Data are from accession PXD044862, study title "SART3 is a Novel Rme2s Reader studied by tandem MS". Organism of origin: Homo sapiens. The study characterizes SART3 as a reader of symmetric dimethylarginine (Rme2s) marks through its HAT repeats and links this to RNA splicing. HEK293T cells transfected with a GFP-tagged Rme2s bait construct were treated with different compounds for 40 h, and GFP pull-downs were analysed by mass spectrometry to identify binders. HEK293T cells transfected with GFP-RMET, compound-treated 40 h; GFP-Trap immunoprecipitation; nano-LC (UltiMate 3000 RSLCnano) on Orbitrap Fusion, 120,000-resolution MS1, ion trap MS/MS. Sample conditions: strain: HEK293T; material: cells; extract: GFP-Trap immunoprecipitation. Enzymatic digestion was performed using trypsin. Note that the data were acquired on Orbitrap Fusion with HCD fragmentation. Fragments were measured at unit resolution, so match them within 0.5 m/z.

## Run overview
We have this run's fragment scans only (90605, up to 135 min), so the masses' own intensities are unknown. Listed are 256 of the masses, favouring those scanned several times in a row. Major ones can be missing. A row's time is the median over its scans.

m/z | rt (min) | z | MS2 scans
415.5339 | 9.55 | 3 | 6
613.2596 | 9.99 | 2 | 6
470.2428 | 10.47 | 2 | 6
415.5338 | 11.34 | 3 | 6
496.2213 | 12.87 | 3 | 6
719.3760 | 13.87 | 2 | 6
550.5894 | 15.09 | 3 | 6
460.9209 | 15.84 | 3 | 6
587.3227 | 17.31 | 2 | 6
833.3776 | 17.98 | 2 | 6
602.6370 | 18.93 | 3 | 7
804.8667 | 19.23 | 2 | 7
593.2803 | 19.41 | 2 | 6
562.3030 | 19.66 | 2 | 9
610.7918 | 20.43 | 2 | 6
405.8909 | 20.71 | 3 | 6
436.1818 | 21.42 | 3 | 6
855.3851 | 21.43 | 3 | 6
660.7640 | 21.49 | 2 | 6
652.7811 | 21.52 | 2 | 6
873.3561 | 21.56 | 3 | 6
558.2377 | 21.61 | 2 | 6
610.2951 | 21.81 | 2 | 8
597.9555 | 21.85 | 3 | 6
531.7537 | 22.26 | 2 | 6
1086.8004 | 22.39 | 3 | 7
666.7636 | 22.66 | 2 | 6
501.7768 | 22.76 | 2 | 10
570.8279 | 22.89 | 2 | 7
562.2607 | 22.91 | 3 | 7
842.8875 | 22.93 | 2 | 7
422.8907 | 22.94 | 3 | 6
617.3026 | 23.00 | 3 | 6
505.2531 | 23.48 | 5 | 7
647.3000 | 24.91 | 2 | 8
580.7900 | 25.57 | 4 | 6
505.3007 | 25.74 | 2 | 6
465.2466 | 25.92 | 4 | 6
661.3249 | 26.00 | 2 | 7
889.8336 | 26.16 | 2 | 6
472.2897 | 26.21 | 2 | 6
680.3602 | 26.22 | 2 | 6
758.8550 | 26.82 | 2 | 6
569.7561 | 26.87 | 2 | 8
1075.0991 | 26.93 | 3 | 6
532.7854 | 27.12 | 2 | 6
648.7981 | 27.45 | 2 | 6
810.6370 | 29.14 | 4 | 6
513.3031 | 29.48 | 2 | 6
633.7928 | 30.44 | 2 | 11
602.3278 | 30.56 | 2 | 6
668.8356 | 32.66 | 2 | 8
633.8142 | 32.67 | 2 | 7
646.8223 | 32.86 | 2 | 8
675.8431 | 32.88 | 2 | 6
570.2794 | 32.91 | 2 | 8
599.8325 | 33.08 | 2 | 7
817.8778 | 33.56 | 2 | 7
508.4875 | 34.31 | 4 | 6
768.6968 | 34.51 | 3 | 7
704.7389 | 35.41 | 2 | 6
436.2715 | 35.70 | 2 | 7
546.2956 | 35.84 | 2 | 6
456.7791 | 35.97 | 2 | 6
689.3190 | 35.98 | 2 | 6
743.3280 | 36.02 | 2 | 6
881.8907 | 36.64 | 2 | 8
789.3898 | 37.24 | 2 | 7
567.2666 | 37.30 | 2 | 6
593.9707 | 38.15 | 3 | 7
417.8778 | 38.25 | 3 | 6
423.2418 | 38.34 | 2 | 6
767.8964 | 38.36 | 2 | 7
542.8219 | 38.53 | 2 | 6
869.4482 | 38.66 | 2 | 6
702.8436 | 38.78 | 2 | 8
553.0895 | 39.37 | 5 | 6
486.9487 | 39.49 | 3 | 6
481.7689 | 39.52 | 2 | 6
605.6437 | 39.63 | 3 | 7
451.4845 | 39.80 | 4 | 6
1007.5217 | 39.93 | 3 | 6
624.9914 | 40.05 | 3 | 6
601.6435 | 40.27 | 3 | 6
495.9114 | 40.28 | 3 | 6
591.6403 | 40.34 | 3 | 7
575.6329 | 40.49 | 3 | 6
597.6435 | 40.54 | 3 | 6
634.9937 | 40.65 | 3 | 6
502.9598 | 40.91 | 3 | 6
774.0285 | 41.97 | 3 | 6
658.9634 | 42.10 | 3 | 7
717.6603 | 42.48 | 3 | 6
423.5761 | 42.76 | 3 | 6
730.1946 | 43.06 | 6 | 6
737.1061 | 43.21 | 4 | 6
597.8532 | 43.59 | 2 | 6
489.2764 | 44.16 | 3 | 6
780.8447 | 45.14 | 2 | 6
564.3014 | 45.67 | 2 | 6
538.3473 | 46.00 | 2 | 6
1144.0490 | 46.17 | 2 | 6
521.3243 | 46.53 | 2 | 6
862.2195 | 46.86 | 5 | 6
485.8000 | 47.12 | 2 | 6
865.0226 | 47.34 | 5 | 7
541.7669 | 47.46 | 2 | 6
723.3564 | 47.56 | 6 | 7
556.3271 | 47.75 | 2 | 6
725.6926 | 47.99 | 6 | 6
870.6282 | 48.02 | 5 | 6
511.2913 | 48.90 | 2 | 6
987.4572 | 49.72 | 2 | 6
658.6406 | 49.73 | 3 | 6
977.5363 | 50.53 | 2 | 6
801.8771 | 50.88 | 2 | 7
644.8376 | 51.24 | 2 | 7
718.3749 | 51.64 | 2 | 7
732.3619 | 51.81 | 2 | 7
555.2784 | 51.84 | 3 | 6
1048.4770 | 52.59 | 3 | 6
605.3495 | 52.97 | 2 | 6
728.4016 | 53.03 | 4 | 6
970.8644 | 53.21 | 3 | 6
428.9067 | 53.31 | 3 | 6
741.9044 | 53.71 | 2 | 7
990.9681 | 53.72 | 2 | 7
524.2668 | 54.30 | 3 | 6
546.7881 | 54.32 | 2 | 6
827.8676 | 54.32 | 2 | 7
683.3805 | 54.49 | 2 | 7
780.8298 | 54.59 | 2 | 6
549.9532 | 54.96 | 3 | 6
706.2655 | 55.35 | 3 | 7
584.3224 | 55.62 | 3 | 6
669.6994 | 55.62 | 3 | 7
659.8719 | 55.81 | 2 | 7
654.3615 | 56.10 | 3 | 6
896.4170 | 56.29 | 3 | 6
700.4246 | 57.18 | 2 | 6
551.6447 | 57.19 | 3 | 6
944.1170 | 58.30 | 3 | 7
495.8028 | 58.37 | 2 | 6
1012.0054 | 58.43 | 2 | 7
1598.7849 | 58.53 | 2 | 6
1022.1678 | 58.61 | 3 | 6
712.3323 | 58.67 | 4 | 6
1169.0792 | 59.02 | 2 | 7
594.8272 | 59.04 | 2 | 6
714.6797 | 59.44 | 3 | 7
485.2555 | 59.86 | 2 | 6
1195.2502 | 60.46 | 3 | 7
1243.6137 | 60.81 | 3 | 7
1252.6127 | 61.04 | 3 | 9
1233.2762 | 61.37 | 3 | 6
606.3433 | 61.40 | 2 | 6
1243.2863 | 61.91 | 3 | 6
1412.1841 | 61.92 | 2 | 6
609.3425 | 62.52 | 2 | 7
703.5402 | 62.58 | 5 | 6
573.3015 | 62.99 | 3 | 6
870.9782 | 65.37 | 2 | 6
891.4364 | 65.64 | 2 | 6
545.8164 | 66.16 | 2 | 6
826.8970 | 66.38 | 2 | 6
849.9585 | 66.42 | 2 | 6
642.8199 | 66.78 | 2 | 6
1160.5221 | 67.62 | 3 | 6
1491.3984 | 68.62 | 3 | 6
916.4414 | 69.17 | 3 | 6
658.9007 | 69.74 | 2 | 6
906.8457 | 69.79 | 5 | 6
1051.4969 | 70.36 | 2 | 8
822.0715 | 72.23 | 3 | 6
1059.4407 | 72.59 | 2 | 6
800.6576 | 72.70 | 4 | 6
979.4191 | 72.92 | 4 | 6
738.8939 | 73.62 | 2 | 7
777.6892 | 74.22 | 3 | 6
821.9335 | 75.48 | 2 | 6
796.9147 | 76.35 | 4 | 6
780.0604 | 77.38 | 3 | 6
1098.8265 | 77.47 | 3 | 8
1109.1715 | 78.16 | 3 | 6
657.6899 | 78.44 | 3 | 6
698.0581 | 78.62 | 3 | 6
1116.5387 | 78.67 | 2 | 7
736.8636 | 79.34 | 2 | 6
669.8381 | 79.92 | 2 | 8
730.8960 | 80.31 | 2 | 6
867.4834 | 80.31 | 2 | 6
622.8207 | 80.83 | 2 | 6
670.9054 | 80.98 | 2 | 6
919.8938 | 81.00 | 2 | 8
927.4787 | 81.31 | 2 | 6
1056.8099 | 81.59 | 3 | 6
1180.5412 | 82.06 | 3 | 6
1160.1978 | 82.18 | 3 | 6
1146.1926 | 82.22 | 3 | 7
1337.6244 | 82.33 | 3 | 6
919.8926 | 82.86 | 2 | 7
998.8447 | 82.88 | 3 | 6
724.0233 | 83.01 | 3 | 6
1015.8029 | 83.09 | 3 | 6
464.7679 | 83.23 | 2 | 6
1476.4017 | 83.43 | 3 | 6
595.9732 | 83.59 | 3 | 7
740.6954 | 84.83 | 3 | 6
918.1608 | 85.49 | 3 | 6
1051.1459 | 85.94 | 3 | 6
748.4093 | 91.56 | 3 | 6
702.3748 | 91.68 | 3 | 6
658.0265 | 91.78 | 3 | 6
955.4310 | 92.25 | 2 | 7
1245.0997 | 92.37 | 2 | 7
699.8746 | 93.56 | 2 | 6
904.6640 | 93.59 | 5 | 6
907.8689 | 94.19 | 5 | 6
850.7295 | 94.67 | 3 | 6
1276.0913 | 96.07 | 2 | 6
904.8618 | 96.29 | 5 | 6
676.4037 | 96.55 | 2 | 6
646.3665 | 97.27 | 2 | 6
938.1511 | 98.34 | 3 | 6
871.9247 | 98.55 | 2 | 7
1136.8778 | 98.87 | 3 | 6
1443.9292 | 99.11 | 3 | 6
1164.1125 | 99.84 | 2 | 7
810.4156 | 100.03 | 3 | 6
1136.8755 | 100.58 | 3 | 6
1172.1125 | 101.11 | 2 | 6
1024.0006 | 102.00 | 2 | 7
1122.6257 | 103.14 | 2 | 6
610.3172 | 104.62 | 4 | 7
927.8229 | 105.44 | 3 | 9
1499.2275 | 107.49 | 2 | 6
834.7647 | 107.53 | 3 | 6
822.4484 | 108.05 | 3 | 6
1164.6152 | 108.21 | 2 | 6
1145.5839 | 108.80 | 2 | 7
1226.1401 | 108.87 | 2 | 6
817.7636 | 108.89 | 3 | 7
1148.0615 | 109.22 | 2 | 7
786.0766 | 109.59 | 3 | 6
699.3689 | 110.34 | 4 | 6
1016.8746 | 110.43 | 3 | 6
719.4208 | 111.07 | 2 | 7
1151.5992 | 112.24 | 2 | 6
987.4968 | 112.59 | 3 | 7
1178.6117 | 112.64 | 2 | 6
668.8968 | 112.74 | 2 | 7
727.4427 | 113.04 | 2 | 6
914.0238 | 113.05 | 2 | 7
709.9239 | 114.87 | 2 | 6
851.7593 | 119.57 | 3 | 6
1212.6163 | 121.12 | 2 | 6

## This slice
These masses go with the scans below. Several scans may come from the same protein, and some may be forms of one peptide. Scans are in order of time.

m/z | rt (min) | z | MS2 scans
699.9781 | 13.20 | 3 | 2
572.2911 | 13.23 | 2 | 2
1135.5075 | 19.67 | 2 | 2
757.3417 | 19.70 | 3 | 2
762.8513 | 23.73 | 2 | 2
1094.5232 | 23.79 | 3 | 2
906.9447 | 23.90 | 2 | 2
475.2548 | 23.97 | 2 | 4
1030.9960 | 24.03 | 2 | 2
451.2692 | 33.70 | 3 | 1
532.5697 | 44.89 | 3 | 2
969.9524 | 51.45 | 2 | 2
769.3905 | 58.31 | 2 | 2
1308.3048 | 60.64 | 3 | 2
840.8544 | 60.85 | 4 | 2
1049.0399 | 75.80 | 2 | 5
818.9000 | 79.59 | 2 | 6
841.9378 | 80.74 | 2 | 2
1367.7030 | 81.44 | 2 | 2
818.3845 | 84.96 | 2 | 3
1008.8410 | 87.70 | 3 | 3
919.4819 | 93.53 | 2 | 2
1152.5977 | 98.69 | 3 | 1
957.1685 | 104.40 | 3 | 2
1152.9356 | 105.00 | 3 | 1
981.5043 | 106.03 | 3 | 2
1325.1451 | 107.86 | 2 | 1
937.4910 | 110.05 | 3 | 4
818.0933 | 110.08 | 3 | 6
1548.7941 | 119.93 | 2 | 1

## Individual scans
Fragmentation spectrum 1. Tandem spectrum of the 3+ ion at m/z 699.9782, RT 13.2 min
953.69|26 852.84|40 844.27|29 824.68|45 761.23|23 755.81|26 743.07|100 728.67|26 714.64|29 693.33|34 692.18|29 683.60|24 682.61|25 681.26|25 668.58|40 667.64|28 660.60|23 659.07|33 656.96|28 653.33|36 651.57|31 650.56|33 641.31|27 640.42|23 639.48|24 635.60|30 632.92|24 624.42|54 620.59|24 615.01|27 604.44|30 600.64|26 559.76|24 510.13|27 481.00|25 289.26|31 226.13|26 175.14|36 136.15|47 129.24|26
What each peak is: 129.24 (y(1)-18), 226.13 (b(5)^2+), 604.44 (b(14)^2+), 650.56 (b(8)), 667.64 (y(12)^2+), 668.58 (b(16)^2+), 824.68 (y(17)^2+)
Proposed peptide: QAPGPGAAGGC[+57.0215]GPEAGGC[+57.0215]RENK (tentative)
Source protein: Protein TOPAZ1 (TOPAZ1, Q8N9V7), if the peptide is right

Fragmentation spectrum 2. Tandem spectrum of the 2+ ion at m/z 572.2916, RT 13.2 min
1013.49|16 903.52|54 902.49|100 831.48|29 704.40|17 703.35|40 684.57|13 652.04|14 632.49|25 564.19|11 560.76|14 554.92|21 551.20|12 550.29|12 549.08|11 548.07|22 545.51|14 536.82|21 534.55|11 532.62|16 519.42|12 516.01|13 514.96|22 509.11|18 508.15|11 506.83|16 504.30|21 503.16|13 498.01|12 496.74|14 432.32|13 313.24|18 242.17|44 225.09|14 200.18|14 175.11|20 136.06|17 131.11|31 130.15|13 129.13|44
What each peak is: 175.11 (y(1)), 225.09 (b(2)-17), 242.17 (b(2)), 313.24 (b(3)), 504.30 (y(4)), 632.49 (y(5)), 703.35 (y(6)), 704.40 (y(6) isotope), 831.48 (y(7)), 902.49 (y(8)), 903.52 (y(8) isotope), 1013.49 (y(9)-17)
Proposed peptide: LQAQAQAEER (firm)
Source protein: Capping protein-inhibiting regulator of actin dynamics (CRACD, Q6ZU35)

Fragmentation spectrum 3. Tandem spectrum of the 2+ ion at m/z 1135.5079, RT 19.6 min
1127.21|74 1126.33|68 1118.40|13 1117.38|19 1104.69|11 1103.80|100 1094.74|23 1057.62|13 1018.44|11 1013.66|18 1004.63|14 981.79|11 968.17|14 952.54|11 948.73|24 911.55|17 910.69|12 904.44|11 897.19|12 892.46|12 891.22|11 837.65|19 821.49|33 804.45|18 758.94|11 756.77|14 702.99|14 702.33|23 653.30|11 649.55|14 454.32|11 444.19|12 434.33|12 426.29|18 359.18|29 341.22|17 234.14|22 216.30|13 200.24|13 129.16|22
What each peak is: 129.16 (y(1)-18), 216.30 (y(2)-18), 234.14 (y(2)), 341.22 (b(3)-18), 359.18 (b(3)), 434.33 (y(4)), 444.19 (a(4)), 454.32 (b(4)-18), 649.55 (y(6)), 653.30 (b(6)-18), 837.65 (y(8)), 911.55 (b(8)-17), 952.54 (y(9)), 1013.66 (y(18)^2+), 1057.62 (b(9)), 1126.33 (precursor-18^2+)
Proposed peptide: EDNIQAKEENM[+15.9949]DTSNTSISK (good)
Source protein: La-related protein 7 (LARP7, Q4G0J3)

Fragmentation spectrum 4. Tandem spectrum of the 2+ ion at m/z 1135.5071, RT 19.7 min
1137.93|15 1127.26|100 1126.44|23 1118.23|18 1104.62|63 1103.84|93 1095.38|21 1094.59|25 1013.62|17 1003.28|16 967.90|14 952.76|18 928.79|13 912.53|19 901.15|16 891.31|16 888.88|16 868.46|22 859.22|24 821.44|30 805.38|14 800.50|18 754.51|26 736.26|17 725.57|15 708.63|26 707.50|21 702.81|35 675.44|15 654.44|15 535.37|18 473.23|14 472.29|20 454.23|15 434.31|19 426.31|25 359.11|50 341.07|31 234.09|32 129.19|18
Same precursor as scan 3 and at about the same time. Recurring here: scan 3's b(3), y(2), y(4) and y(18)^2+.
What each peak is: 129.19 (y(1)-18), 234.09 (y(2)), 341.07 (b(3)-18), 359.11 (b(3)), 434.31 (y(4)), 454.23 (b(4)-18), 472.29 (b(4)), 535.37 (y(5)), 654.44 (b(6)-17), 736.26 (y(7) or y(13)^2+), 800.50 (y(14)^2+), 868.46 (b(15)^2+), 1013.62 (y(18)^2+), 1126.44 (precursor-18^2+)
Proposed peptide: EDNIQAKEENM[+15.9949]DTSNTSISK (firm)
Source protein: La-related protein 7 (LARP7, Q4G0J3)

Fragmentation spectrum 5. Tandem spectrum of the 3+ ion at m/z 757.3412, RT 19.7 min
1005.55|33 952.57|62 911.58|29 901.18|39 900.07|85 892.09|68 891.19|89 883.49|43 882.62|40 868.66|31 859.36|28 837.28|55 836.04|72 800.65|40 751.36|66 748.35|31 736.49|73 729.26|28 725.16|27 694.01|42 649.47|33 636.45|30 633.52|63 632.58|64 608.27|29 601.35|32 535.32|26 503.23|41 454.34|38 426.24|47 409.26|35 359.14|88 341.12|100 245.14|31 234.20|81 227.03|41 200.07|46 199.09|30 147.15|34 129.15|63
Same neutral mass as scan 3, at another charge and at about the same time. Shared peaks include that scan's b(3), y(2), y(6) and y(9).
What each peak is: 129.15 (y(1)-18), 147.15 (y(1)), 234.20 (y(2)), 245.14 (b(2)), 359.14 (b(3)), 535.32 (y(5)), 649.47 (y(6)), 736.49 (y(7) or y(13)^2+), 751.36 (precursor-18^3+), 800.65 (y(14)^2+), 836.04 (y(15)^2+), 859.36 (b(15)-18^2+), 868.66 (b(15)^2+), 900.07 (y(16)^2+), 911.58 (b(8)-17), 952.57 (y(9))
Proposed peptide: EDNIQAKEENM[+15.9949]DTSNTSISK (firm)
Source protein: La-related protein 7 (LARP7, Q4G0J3)

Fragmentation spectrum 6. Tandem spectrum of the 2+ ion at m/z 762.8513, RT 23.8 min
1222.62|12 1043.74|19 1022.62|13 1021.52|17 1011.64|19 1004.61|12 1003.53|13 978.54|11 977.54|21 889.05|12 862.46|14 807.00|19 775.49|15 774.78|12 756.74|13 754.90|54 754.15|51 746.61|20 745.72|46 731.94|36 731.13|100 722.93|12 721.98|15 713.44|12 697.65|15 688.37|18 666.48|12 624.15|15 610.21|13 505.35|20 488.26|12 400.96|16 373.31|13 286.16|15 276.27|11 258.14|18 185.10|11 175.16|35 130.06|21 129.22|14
What each peak is: 175.16 (y(1)), 258.14 (a(2) or y(2)-18), 276.27 (y(2)), 286.16 (b(2)), 688.37 (y(6)), 754.15 (precursor-18^2+), 775.49 (y(7)), 862.46 (y(8)), 977.54 (y(9)), 978.54 (y(9) isotope), 1021.52 (a(9)), 1222.62 (y(11)-17)
Proposed peptide: ERM[+15.9949]DDSSVLEATR (firm)
Source protein: Isoform 1 of PALM2-AKAP2 fusion protein (PALM2AKAP2, Q9Y2D5-3) (or a close relative)

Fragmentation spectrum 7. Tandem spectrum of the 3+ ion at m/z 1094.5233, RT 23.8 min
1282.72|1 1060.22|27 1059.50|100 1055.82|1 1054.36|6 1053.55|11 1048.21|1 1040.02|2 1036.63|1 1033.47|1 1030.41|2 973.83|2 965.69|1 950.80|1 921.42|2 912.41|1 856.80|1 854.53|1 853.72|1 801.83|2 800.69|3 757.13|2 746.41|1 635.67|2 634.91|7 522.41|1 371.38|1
What each peak is: 800.69 (b(17)-18^2+)
Proposed peptide: DAASKPSGEGSFSKPGDGGSPSKPSDHEPPKNK with an M+2 precursor (tentative)
Source protein: Insulin receptor substrate 4 (IRS4, O14654), if the peptide is right

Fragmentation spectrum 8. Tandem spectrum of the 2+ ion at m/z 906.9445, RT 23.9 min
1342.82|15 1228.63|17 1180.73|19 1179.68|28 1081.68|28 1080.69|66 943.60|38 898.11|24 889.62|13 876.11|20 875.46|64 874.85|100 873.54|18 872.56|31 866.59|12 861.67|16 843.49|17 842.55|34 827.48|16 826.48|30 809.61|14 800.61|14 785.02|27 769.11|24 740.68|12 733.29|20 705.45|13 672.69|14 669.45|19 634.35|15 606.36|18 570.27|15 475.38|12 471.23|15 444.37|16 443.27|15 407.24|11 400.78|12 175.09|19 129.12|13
What each peak is: 175.09 (y(1)), 443.27 (a(4)), 471.23 (b(4)), 475.38 (y(4)), 606.36 (a(5)), 634.35 (b(5)), 705.45 (a(6) or b(13)^2+), 733.29 (b(6)), 740.68 (y(13)^2+), 769.11 (y(14)^2+), 872.56 (y(8)), 873.54 (y(8) isotope), 898.11 (precursor-18^2+), 943.60 (y(9)), 1080.69 (y(10)), 1081.68 (y(10) isotope), 1179.68 (y(11)), 1180.73 (y(11) isotope), 1342.82 (y(12))
Proposed peptide: M[+15.9949]EGHYVHAGNIIATQR (firm)
Source protein: Large ribosomal subunit protein bL27m (MRPL27, Q9P0M9)

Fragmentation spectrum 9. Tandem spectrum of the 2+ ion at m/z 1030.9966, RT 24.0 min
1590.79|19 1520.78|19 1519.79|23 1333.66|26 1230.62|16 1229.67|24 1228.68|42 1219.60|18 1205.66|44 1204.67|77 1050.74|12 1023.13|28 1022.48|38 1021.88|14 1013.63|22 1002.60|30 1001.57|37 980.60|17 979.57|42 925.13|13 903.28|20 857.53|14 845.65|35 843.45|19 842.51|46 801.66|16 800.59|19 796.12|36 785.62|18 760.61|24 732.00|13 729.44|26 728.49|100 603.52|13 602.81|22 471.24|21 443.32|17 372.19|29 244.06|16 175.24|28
What each peak is: 175.24 (y(1)), 372.19 (b(4)), 443.32 (a(5)), 471.24 (b(5)), 602.81 (y(12)^2+), 728.49 (y(7)), 729.44 (y(7) isotope), 732.00 (y(15)^2+), 760.61 (y(16)^2+), 796.12 (y(17)^2+), 842.51 (y(8)), 843.45 (y(8) isotope), 845.65 (y(18)^2+), 857.53 (b(10)), 903.28 (y(19)^2+), 979.57 (y(9)), 980.60 (y(9) isotope), 1022.48 (precursor-18^2+), 1050.74 (y(10)), 1204.67 (y(12)), 1205.66 (y(12) isotope), 1219.60 (b(14)), 1333.66 (b(15)), 1519.79 (y(16)), 1520.78 (y(16) isotope), 1590.79 (y(17))
Proposed peptide: GAQDVAGGSNPGAHNPSANLAR (firm)
Source protein: Insulin receptor substrate 4 (IRS4, O14654)

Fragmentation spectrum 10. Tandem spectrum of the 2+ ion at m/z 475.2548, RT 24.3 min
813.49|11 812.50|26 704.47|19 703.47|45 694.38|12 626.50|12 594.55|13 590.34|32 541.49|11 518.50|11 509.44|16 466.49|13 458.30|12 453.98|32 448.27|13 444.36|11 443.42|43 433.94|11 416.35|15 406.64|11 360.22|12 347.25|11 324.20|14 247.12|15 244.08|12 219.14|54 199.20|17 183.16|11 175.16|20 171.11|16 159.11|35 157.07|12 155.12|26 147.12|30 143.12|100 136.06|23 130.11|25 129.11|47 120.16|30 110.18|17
What each peak is: 120.16 (a(1)), 129.11 (y(1)-18), 147.12 (y(1)), 219.14 (a(2)), 247.12 (b(2)), 347.25 (y(3)), 360.22 (b(3)), 458.30 (y(4)-18), 466.49 (precursor-18^2+), 590.34 (y(5)), 703.47 (y(6)), 704.47 (y(6) isotope)
Proposed peptide: M[+15.9949]VLNESLK (firm)
Source protein: Ribosomal RNA processing protein 1 homolog A (RRP1, P56182)

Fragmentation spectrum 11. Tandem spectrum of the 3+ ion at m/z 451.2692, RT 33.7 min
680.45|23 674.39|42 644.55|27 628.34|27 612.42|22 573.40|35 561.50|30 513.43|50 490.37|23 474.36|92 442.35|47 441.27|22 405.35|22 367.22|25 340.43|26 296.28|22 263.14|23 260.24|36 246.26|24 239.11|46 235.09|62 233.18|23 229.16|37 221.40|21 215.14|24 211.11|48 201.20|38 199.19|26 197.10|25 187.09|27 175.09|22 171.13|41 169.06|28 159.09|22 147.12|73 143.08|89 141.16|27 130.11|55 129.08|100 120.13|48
What each peak is: 129.08 (y(1)-18), 147.12 (y(1)), 159.09 (a(2)), 169.06 (b(2)-18), 187.09 (b(2)), 260.24 (y(2)), 405.35 (y(7)^2+), 474.36 (y(4)), 490.37 (b(9)^2+), 573.40 (y(5)), 680.45 (b(6))
Proposed peptide: AN[+0.9840]KLDHVVTIIK (good)
Source protein: Protein arginine N-methyltransferase 1 (PRMT1, Q99873)

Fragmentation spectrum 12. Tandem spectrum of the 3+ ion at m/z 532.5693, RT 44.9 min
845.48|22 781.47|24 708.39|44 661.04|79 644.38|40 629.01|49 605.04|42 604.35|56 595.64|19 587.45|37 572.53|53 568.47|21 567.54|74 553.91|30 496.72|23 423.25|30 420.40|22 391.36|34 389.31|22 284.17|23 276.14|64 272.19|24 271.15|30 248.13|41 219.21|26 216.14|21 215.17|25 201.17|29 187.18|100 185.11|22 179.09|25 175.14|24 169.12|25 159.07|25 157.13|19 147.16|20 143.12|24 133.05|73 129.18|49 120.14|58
What each peak is: no assignments
Proposed peptide: no confident match

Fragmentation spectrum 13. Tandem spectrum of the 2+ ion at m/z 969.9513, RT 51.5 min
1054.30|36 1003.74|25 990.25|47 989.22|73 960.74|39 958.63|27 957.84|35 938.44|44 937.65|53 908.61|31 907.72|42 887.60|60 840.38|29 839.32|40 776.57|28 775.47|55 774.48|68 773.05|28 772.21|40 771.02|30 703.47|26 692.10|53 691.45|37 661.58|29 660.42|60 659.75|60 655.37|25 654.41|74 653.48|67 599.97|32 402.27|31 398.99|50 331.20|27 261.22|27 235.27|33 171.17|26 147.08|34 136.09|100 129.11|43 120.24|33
What each peak is: 129.11 (y(1)-18), 136.09 (imm Y), 147.08 (y(1)), 960.74 (precursor-18^2+)
Proposed peptide: EKEHYC[+57.0215]LADLASLM[+15.9949]DK (tentative)
Source protein: Small ribosomal subunit protein mS27 (MRPS27, Q92552), if the peptide is right

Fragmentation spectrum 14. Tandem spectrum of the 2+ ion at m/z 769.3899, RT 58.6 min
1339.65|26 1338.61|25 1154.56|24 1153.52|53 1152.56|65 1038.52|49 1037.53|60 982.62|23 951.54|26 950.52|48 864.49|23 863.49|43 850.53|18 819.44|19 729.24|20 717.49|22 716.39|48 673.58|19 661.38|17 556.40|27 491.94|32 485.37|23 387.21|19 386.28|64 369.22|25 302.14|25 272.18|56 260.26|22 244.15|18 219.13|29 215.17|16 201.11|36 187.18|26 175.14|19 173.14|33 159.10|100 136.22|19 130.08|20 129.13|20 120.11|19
What each peak is: 175.14 (y(1)), 485.37 (y(4)-17), 661.38 (y(12)^2+), 729.24 (b(7))
Proposed peptide: ESRSPDGAVHVVER (tentative)
Source protein: SEC14-like protein 5 (SEC14L5, O43304), if the peptide is right

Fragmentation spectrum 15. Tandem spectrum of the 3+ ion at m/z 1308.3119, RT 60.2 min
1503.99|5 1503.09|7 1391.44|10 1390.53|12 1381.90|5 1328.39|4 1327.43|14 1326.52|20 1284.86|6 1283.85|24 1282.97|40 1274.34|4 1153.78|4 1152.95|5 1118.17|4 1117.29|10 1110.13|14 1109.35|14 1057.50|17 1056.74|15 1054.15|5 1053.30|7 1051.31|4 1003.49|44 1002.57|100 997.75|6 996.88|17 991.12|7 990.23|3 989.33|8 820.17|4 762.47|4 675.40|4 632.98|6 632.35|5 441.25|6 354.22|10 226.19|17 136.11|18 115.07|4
What each peak is: no assignments
Proposed peptide: unidentified

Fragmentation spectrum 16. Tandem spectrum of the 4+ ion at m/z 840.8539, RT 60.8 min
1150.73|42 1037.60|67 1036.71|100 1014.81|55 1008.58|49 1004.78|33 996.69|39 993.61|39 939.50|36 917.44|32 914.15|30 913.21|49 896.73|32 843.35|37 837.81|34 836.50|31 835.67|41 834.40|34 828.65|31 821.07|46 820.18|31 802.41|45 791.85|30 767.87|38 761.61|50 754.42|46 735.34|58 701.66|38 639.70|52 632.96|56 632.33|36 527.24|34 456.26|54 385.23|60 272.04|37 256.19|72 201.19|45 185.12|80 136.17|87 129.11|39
What each peak is: 129.11 (y(1)-18), 185.12 (b(2)), 256.19 (b(3)), 385.23 (b(4)), 456.26 (b(5)), 527.24 (b(6)), 913.21 (y(17)^2+), 1008.58 (y(9)), 1036.71 (y(19)^2+), 1150.73 (y(21)^2+)
Proposed peptide: [+42.0106]-AAAEAANC[+57.0215]IM[+15.9949]EVSC[+57.0215]GQAESSEKPNAEDM[+15.9949]TSK (good)
Source protein: a variant or close relative of Protein arginine N-methyltransferase 1 (PRMT1, Q99873)

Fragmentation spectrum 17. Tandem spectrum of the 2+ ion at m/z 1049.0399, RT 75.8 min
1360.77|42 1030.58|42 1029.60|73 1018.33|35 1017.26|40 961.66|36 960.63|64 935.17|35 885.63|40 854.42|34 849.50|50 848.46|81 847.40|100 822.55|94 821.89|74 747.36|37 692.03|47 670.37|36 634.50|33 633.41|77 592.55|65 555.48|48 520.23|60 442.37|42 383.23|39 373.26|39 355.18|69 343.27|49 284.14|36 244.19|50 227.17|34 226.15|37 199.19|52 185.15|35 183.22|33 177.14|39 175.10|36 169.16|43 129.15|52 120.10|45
What each peak is: 120.10 (imm F), 129.15 (y(1)-18), 226.15 (b(2)-18), 244.19 (b(2)), 343.27 (b(3)), 442.37 (b(4)), 555.48 (b(5)), 670.37 (b(6))
Proposed peptide: DKVVLDVGSGTGILC[+57.0215]M[+15.9949]FAAK (good)
Source protein: Protein arginine N-methyltransferase 1 (PRMT1, Q99873)

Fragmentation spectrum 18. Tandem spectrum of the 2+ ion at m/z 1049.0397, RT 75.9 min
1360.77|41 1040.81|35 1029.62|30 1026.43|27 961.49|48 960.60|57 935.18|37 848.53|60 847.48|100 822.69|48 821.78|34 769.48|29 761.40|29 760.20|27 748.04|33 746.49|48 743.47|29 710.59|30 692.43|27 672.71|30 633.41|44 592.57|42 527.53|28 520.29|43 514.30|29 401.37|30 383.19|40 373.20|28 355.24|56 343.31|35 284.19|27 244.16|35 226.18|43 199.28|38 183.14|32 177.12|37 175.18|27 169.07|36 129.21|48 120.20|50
What each peak is: 120.20 (imm F), 129.21 (y(1)-18), 226.18 (b(2)-18), 244.16 (b(2)), 343.31 (b(3)), 527.53 (a(5) or b(11)-18^2+), 743.47 (y(6)), 769.48 (b(7)), 1026.43 (y(9))
Proposed peptide: DKVVLDVGSGTGILC[+57.0215]M[+15.9949]FAAK (good)
Source protein: Protein arginine N-methyltransferase 1 (PRMT1, Q99873)

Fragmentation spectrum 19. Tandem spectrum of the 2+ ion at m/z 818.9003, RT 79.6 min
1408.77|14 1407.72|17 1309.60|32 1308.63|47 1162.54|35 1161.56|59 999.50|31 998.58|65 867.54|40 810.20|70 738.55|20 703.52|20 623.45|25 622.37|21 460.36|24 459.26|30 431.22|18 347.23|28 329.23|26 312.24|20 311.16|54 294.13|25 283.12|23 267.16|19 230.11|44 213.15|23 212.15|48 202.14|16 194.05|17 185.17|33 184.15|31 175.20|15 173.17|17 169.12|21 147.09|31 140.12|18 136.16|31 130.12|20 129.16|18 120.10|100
What each peak is: 120.10 (imm F), 129.16 (y(1)-18), 130.12 (y(1)-17), 136.16 (imm Y), 147.09 (y(1)), 202.14 (a(2)), 212.15 (b(2)-18), 230.11 (b(2)), 311.16 (b(3)-18), 329.23 (b(3)), 347.23 (y(3)), 459.26 (b(4)-17), 460.36 (y(4)), 622.37 (b(5)-17), 623.45 (y(5)), 738.55 (y(6)), 810.20 (precursor-18^2+), 867.54 (y(7)), 998.58 (y(8)), 999.50 (y(8) isotope), 1161.56 (y(9)), 1162.54 (y(9) isotope), 1308.63 (y(10)), 1309.60 (y(10) isotope), 1407.72 (y(11)), 1408.77 (y(11) isotope)
Proposed peptide: QTVFYMEDYLTVK (firm)
Source protein: Protein arginine N-methyltransferase 1 (PRMT1, Q99873)

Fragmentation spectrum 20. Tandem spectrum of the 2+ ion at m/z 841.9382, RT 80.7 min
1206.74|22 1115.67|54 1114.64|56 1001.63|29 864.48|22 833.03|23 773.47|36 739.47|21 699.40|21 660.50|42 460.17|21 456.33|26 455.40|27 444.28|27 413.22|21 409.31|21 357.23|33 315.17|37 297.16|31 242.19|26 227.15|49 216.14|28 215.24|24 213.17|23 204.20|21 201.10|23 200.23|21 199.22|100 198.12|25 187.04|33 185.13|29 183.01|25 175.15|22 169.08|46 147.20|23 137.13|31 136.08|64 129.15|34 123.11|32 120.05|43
What each peak is: 129.15 (y(1)-18), 136.08 (imm Y), 147.20 (y(1)), 198.12 (b(2)-18), 199.22 (b(2)-17), 204.20 (y(2)), 216.14 (b(2)), 297.16 (b(3)-18), 315.17 (b(3)), 460.17 (b(4)-18), 833.03 (precursor-18^2+), 864.48 (y(8))
Proposed peptide: QSVYLDLTLDM[+15.9949]ALGK (good)
Source protein: Large ribosomal subunit protein uL1m (MRPL1, Q9BYD6)

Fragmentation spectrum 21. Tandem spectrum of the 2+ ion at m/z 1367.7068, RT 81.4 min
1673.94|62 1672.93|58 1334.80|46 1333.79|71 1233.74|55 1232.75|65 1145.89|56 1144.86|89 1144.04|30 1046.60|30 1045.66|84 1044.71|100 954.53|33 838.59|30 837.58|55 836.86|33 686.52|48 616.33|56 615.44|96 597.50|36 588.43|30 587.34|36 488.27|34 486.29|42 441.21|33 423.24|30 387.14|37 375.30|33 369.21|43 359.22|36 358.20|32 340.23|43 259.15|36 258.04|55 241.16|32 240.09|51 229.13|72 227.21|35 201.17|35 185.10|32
What each peak is: no assignments
Proposed peptide: no reliable match

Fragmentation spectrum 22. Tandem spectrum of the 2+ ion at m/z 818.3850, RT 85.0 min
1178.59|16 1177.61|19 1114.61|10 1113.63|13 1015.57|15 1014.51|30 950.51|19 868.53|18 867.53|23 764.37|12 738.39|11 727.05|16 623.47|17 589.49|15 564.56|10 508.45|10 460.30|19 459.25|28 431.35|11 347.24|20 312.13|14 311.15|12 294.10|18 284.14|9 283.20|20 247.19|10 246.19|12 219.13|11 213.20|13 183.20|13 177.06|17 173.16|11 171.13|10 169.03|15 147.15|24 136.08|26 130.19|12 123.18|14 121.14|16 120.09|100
Against scan 19, this peptide measures about 1.03 Da lighter. Recurring here: that scan's y(1), y(3), y(4), y(5), y(6) and y(7).
What each peak is: 120.09 (imm F), 130.19 (y(1)-17), 136.08 (imm Y), 147.15 (y(1)), 213.20 (b(2)), 246.19 (y(2)), 294.10 (b(3)-18), 312.13 (b(3)), 347.24 (y(3)), 431.35 (a(4)), 459.25 (b(4)), 460.30 (y(4)), 589.49 (y(9)^2+), 623.47 (y(5)), 738.39 (y(6)), 867.53 (y(7)), 1014.51 (y(8)), 1015.57 (y(8) isotope), 1177.61 (y(9)), 1178.59 (y(9) isotope)
Proposed peptide: [-17.0265]-QTVFYM[+15.9949]EDYLTVK (firm)
Source protein: Protein arginine N-methyltransferase 1 (PRMT1, Q99873)

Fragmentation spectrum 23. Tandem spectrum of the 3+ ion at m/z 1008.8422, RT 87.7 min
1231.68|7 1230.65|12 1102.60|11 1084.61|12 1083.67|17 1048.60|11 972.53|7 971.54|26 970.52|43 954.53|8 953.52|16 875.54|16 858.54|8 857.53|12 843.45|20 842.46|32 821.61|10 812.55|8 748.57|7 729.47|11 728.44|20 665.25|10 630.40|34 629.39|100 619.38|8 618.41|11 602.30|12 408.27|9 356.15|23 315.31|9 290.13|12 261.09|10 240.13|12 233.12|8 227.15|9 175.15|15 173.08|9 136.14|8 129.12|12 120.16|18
What each peak is: 173.08 (b(2)), 175.15 (y(1)), 728.44 (b(6)), 729.47 (b(6) isotope), 857.53 (y(7)-18), 875.54 (y(7)), 1230.65 (b(23)^2+)
Proposed peptide: ATVNWRPEAERPPEETASGARGPPRHR (fair)

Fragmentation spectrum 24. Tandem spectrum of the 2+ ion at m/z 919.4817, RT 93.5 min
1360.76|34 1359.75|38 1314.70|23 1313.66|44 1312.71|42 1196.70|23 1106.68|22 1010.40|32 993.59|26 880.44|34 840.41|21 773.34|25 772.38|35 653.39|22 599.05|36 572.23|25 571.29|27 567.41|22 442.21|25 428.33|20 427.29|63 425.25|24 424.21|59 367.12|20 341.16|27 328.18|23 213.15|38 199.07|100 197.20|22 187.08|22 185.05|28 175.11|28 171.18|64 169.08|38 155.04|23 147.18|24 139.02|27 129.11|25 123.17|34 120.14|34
What each peak is: 120.14 (imm F), 129.11 (y(1)-18), 147.18 (y(1)), 171.18 (a(2)), 199.07 (b(2)), 427.29 (b(4)), 428.33 (b(4) isotope), 567.41 (y(5)), 840.41 (y(7)), 993.59 (y(9)-17), 1010.40 (y(9)), 1312.71 (y(13))
Proposed peptide: VVLDVGSGTGILC[+57.0215]MFAAK (good)
Source protein: Protein arginine N-methyltransferase 1 (PRMT1, Q99873)

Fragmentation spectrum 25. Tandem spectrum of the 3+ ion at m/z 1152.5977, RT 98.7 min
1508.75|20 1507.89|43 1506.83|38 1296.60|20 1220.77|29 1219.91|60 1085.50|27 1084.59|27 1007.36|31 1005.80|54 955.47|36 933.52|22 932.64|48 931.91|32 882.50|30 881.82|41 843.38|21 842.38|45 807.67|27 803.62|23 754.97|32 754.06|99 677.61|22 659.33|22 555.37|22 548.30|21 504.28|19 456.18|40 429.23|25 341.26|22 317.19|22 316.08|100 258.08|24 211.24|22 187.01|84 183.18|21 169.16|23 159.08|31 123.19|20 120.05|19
What each peak is: 120.05 (imm F), 159.08 (imm W), 659.33 (y(11)^2+), 677.61 (b(11)^2+), 955.47 (b(7)), 1084.59 (b(8)), 1296.60 (b(10))
Proposed peptide: KWDQFYSEVLGRPTTLSETMAKADIWLIR with an M+1 precursor (speculative)
Source protein: UDP-glucuronosyltransferase 2B4 (UGT2B4, P06133), if the peptide is right

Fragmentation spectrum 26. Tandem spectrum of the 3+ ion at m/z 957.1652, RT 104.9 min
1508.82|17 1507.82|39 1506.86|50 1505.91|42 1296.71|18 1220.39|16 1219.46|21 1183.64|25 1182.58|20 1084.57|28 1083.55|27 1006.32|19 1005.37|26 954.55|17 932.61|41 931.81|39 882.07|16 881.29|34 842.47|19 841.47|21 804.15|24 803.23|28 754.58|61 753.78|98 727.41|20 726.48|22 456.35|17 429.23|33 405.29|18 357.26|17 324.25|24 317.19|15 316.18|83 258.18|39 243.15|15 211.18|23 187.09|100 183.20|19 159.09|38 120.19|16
What each peak is: 258.18 (b(2)), 357.26 (b(3)), 456.35 (y(12)^3+), 1183.64 (b(20)^2+ or y(20)-18^2+)
Proposed peptide: QEVEENLNEVYRQISGVHKLQQTK (tentative)
Source protein: Integrin beta-4 (ITGB4, P16144), if the peptide is right

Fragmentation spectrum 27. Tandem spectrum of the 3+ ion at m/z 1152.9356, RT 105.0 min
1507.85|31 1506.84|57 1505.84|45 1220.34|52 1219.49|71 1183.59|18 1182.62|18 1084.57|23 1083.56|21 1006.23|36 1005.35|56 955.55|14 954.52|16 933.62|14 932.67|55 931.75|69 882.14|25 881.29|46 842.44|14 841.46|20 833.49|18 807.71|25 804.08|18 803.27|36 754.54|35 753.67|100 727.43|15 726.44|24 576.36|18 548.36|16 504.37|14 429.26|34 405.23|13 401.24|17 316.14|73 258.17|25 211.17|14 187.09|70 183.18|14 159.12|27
What each peak is: 159.12 (imm W), 401.24 (y(3)), 1005.35 (b(17)^2+), 1084.57 (b(8))
Proposed peptide: KWDQFYSEVLGRPTTLSETMAKADIWLIR with an M+2 precursor (speculative)
Source protein: UDP-glucuronosyltransferase 2B4 (UGT2B4, P06133), if the peptide is right

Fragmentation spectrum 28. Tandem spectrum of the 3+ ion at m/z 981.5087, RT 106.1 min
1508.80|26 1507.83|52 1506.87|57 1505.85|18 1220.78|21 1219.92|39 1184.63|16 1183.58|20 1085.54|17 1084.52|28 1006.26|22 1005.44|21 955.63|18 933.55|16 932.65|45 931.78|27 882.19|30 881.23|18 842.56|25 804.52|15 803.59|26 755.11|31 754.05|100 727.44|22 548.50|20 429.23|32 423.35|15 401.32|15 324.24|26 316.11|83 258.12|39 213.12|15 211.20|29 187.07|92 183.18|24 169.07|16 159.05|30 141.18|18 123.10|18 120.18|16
What each peak is: no assignments
Proposed peptide: unassigned

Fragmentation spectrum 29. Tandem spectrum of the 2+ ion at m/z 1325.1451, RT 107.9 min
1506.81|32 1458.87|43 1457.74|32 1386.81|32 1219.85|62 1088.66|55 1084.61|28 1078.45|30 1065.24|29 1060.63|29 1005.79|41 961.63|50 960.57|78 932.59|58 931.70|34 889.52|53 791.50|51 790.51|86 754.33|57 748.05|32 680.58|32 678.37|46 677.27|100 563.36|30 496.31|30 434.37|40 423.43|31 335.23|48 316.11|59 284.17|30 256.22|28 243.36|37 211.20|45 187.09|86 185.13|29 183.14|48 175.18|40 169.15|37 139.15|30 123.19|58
What each peak is: 175.18 (y(1)), 185.13 (b(2)), 335.23 (y(2)), 434.37 (y(3)), 496.31 (b(5)-18), 563.36 (y(4)), 677.27 (y(5)), 678.37 (y(5) isotope), 790.51 (y(6)), 791.50 (y(6) isotope), 889.52 (y(7)), 960.57 (y(8)), 961.63 (y(8) isotope), 1060.63 (b(10)-18), 1078.45 (b(10)), 1088.66 (y(9)), 1458.87 (y(13))
Proposed peptide: IATLDM[+15.9949]SSDQIAAN[+0.9840]LQAVINEVC[+57.0215]R (tentative); alternatively IATLDM[+15.9949]SSDQIAANLQAVINEVC[+57.0215]R with an M+1 precursor (speculative); alternatively IATLDM[+15.9949]SSDQ[+0.9840]IAANLQAVINEVC[+57.0215]R (speculative)
Source protein: Large ribosomal subunit protein uL1m (MRPL1, Q9BYD6), if the peptide is right

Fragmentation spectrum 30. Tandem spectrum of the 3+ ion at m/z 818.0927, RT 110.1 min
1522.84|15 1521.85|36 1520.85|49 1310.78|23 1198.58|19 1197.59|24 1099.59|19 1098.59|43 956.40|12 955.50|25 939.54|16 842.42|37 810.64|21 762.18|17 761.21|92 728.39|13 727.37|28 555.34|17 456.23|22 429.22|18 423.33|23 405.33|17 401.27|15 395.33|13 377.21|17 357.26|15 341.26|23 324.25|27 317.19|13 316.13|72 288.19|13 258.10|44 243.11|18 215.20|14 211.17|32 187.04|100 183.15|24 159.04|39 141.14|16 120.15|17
What each peak is: no assignments
Proposed peptide: unidentified

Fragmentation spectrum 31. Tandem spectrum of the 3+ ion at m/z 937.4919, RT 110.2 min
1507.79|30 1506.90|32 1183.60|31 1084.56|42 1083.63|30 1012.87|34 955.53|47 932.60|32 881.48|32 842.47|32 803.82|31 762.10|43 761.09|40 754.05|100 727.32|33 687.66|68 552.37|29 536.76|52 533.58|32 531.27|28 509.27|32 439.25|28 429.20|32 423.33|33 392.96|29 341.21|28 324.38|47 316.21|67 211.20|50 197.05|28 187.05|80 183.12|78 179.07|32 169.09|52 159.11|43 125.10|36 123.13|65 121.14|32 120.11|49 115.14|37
What each peak is: no assignments
Proposed peptide: no peptide assigned

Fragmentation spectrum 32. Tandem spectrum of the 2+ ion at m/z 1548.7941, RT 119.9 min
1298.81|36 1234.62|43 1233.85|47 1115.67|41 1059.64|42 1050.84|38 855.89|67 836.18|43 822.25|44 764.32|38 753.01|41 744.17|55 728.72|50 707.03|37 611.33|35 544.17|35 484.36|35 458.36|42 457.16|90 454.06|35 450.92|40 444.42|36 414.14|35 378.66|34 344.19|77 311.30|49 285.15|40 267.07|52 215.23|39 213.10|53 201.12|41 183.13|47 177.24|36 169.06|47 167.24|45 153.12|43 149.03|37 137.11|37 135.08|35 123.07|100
What each peak is: 213.10 (b(2))
Proposed peptide: LVENC[+57.0215]VC[+57.0215]LLRNLSYQVHREIPQAER (speculative)

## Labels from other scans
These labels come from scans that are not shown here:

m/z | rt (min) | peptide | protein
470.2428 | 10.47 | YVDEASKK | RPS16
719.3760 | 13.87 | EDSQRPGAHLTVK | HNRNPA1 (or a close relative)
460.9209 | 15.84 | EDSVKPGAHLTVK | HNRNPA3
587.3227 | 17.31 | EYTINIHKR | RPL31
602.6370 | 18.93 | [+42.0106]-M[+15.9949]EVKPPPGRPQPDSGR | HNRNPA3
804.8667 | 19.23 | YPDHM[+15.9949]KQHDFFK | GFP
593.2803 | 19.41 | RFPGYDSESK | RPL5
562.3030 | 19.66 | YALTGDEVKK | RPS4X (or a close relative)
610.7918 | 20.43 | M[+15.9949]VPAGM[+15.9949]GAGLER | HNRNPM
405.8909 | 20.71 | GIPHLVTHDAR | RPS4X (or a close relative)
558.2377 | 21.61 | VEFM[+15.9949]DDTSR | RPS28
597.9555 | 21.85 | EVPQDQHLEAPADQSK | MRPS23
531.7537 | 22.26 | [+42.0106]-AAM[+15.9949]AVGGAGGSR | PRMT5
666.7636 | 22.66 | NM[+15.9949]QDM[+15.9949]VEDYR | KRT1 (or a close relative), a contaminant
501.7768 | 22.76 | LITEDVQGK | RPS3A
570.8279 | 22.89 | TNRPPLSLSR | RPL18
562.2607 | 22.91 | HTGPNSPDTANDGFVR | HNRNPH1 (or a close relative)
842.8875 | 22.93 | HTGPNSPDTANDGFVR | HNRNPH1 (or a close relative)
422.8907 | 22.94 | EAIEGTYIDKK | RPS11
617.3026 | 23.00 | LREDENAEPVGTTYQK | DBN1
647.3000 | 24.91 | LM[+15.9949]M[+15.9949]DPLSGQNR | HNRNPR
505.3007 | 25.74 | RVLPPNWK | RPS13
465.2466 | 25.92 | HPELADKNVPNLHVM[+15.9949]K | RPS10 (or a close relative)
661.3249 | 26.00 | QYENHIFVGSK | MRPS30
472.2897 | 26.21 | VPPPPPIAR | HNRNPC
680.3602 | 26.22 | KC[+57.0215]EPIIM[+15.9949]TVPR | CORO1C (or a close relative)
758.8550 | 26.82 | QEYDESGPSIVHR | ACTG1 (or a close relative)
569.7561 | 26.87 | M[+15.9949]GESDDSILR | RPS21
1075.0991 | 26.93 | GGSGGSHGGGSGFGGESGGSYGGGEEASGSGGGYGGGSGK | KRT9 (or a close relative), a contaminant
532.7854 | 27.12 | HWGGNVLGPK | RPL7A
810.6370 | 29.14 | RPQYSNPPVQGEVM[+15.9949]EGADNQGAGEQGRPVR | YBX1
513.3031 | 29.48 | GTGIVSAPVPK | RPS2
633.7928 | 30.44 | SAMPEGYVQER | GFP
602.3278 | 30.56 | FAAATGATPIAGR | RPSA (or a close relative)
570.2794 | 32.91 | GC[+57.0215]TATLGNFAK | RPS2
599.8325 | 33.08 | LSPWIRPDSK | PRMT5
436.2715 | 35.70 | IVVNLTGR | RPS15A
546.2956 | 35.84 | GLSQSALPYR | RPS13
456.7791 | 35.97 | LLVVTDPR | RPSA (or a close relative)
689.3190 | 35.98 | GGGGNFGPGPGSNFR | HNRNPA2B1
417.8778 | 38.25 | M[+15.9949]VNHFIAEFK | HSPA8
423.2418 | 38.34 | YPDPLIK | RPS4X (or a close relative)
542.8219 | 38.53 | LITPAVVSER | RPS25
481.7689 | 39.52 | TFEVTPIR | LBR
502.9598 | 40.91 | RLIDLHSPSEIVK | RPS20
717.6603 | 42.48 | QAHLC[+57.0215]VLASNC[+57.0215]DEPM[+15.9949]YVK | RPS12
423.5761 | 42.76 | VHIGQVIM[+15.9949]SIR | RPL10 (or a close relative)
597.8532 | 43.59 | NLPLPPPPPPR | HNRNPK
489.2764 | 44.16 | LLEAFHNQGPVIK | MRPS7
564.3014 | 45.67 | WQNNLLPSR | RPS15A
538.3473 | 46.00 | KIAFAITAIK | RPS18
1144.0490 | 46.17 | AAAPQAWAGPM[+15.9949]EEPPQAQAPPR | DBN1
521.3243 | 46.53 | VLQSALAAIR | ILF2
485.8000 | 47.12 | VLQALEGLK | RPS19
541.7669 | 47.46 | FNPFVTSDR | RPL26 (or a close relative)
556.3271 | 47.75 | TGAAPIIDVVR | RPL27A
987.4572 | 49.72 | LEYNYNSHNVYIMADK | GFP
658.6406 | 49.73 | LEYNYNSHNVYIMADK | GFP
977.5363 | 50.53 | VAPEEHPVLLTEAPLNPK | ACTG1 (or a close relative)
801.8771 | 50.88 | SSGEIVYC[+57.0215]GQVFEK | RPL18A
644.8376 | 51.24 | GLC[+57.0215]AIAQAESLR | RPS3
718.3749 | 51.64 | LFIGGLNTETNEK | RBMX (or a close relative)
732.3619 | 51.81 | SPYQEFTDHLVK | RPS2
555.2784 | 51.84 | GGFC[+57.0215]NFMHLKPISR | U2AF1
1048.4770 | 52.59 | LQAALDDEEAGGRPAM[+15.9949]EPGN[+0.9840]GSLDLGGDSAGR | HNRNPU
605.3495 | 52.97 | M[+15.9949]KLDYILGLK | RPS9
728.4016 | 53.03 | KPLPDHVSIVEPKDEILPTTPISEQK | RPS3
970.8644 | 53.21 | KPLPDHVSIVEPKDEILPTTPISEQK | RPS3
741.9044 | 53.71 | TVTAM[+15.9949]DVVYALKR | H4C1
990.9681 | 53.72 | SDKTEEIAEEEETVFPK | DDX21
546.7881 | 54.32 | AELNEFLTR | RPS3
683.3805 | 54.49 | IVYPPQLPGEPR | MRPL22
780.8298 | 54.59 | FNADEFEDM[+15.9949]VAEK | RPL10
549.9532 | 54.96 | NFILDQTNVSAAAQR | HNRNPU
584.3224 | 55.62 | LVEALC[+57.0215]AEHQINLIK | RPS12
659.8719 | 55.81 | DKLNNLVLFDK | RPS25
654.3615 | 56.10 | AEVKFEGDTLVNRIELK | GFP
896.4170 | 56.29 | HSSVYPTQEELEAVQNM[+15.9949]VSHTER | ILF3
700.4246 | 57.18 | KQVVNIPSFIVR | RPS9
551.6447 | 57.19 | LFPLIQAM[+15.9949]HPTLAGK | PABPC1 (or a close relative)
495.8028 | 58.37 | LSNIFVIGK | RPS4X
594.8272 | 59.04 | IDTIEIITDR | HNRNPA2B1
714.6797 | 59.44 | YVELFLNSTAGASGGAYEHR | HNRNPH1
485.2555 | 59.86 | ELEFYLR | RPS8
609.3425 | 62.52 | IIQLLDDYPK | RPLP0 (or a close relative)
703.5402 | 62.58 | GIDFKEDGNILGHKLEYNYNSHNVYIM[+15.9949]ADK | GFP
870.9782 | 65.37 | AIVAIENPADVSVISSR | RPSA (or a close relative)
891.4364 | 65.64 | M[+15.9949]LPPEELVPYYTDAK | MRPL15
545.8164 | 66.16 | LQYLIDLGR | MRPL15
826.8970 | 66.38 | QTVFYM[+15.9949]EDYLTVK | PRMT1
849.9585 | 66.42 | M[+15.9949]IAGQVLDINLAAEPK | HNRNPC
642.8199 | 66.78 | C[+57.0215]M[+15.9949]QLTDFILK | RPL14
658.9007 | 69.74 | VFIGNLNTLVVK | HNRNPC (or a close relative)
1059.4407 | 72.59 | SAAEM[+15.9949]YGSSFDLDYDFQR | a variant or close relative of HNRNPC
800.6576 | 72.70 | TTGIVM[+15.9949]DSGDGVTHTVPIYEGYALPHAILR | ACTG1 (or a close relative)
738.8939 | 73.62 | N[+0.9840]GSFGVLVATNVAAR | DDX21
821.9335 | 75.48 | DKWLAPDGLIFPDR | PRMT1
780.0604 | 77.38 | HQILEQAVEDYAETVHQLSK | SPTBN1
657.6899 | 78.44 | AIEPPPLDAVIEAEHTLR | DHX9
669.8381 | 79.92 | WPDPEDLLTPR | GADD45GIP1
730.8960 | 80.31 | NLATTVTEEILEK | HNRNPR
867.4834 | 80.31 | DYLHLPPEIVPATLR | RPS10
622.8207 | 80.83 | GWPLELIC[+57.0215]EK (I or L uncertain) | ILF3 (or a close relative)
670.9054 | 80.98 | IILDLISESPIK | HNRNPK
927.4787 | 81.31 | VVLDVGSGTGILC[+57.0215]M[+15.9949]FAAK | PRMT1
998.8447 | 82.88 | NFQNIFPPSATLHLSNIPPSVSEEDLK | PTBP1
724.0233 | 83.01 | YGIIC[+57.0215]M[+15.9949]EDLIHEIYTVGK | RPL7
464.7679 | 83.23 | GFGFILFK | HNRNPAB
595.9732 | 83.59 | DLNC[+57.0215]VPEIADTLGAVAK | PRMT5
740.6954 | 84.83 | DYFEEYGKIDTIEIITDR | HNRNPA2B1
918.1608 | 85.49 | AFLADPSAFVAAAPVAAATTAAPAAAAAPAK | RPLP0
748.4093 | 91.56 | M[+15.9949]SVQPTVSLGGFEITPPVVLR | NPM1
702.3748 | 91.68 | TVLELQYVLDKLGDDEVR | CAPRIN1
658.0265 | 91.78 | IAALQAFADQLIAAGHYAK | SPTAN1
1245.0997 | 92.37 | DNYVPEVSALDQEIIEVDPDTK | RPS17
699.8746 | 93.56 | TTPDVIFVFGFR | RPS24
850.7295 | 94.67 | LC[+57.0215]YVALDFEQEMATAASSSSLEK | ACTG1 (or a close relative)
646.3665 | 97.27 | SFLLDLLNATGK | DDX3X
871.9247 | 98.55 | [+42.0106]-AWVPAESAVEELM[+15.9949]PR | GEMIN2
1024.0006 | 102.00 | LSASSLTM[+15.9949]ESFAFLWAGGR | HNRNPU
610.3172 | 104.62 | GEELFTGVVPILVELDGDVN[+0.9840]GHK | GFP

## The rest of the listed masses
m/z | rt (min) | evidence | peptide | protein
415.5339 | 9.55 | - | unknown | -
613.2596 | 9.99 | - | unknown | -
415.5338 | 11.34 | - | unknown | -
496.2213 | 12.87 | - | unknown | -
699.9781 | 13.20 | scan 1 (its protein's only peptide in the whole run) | QAPGPGAAGGC[+57.0215]GPEAGGC[+57.0215]RENK (uncertain) | TOPAZ1, if the peptide is right (rests on one peptide)
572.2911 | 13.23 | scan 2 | LQAQAQAEER | CRACD
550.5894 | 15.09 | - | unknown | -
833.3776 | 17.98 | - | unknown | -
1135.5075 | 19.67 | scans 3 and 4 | EDNIQAKEENM[+15.9949]DTSNTSISK | LARP7
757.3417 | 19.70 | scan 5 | EDNIQAKEENM[+15.9949]DTSNTSISK | LARP7
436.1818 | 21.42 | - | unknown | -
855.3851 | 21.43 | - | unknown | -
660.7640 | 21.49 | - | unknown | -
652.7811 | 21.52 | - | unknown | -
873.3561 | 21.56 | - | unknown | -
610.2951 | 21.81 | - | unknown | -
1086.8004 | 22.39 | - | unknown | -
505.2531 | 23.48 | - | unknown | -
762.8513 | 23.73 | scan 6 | ERM[+15.9949]DDSSVLEATR | PALM2AKAP2 (or a close relative)
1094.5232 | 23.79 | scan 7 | DAASKPSGEGSFSKPGDGGSPSKPSDHEPPKNK with an M+2 precursor (uncertain) | IRS4, if the peptide is right
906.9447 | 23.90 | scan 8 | M[+15.9949]EGHYVHAGNIIATQR | MRPL27
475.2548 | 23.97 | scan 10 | M[+15.9949]VLNESLK | RRP1
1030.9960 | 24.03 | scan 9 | GAQDVAGGSNPGAHNPSANLAR | IRS4
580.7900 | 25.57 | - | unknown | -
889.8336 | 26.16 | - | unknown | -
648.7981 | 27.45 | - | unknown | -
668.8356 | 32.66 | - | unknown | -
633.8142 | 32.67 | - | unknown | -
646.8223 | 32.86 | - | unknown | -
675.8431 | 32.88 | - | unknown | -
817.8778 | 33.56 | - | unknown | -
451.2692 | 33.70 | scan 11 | AN[+0.9840]KLDHVVTIIK | PRMT1
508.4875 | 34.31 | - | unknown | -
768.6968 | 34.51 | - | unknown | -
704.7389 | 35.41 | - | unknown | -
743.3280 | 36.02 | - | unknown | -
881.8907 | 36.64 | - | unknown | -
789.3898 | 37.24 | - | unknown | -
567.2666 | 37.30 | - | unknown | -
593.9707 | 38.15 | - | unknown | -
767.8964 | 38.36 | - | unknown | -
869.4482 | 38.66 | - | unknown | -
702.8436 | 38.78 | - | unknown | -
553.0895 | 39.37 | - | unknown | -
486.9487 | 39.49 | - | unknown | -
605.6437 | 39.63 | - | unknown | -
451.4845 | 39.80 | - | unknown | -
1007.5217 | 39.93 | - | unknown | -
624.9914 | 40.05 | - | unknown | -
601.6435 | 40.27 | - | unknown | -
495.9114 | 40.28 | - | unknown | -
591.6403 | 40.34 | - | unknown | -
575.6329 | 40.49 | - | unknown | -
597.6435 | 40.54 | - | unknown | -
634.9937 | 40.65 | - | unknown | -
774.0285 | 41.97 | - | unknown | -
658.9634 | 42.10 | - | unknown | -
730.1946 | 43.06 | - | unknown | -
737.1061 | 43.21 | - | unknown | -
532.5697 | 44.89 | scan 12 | unknown | -
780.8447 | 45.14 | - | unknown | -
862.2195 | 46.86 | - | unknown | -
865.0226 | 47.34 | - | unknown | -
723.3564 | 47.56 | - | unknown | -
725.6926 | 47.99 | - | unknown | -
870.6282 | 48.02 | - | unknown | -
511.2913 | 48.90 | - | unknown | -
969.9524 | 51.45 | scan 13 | EKEHYC[+57.0215]LADLASLM[+15.9949]DK (uncertain) | MRPS27, if the peptide is right
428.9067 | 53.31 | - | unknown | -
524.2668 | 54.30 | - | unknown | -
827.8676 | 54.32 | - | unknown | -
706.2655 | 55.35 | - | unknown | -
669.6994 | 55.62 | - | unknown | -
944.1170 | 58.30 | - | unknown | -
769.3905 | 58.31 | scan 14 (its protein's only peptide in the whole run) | ESRSPDGAVHVVER (uncertain) | SEC14L5, if the peptide is right (rests on one peptide)
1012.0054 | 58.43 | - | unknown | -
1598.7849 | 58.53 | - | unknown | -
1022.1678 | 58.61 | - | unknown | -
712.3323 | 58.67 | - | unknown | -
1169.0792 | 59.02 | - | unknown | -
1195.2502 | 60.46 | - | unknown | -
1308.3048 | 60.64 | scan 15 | unknown | -
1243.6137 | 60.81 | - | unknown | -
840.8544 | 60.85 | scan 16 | [+42.0106]-AAAEAANC[+57.0215]IM[+15.9949]EVSC[+57.0215]GQAESSEKPNAEDM[+15.9949]TSK | a variant or close relative of PRMT1
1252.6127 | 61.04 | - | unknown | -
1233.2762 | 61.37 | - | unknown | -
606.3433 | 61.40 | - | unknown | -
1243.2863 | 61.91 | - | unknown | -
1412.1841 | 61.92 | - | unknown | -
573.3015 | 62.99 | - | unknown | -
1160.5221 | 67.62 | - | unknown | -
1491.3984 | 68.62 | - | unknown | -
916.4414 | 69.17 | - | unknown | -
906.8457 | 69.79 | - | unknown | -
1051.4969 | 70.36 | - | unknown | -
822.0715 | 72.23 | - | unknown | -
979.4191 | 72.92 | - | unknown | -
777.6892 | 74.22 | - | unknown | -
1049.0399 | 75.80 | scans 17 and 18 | DKVVLDVGSGTGILC[+57.0215]M[+15.9949]FAAK | PRMT1
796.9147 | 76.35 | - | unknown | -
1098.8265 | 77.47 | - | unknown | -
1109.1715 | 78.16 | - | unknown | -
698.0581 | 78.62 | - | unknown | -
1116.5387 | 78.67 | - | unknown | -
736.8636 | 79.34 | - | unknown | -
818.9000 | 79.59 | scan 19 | QTVFYMEDYLTVK | PRMT1
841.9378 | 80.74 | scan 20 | QSVYLDLTLDM[+15.9949]ALGK | MRPL1
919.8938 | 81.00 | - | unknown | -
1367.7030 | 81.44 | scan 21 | unknown | -
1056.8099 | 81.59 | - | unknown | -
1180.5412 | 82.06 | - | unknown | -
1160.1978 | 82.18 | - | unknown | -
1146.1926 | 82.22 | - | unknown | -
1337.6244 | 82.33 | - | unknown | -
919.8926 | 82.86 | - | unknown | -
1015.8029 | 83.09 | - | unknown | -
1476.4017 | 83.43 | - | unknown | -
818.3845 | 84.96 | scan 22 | [-17.0265]-QTVFYM[+15.9949]EDYLTVK | PRMT1
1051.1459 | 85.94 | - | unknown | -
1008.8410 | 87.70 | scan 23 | ATVNWRPEAERPPEETASGARGPPRHR (uncertain) | -
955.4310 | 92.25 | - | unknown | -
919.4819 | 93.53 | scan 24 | VVLDVGSGTGILC[+57.0215]MFAAK | PRMT1
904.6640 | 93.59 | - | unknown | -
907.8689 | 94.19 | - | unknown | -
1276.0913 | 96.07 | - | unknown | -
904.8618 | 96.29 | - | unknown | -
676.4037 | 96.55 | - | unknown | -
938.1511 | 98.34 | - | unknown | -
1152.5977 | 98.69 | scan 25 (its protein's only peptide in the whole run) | KWDQFYSEVLGRPTTLSETMAKADIWLIR with an M+1 precursor (only a guess) | UGT2B4, if the peptide is right (rests on one peptide)
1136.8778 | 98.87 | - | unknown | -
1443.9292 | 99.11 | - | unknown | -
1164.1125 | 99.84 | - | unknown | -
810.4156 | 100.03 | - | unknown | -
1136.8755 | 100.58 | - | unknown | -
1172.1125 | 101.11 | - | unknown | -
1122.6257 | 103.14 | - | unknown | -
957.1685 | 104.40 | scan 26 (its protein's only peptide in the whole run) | QEVEENLNEVYRQISGVHKLQQTK (uncertain) | ITGB4, if the peptide is right (rests on one peptide)
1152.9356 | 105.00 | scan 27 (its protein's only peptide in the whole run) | KWDQFYSEVLGRPTTLSETMAKADIWLIR with an M+2 precursor (only a guess) | UGT2B4, if the peptide is right (rests on one peptide)
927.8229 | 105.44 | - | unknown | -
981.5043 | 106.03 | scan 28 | unknown | -
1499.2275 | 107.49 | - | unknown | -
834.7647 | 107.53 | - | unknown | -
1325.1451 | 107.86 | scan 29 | IATLDM[+15.9949]SSDQIAAN[+0.9840]LQAVINEVC[+57.0215]R (uncertain) | MRPL1, if the peptide is right
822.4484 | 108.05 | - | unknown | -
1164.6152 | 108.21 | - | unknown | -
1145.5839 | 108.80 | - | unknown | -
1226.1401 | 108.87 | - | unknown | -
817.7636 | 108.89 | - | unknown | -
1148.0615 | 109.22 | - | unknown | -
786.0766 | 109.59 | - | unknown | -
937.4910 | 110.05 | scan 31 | unknown | -
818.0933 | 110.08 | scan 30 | unknown | -
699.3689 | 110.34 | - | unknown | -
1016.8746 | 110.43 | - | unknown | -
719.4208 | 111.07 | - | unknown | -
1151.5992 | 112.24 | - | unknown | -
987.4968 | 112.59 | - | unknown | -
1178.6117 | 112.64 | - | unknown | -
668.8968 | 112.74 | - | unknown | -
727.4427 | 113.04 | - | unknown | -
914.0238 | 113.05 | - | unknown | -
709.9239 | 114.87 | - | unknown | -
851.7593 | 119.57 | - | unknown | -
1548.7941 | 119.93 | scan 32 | LVENC[+57.0215]VC[+57.0215]LLRNLSYQVHREIPQAER (only a guess) | -
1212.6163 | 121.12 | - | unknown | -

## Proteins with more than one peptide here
- Scans 11, 16, 17, 18, 19, 22 and 24: 5 peptides of Protein arginine N-methyltransferase 1 (PRMT1, Q99873) or of its close relatives.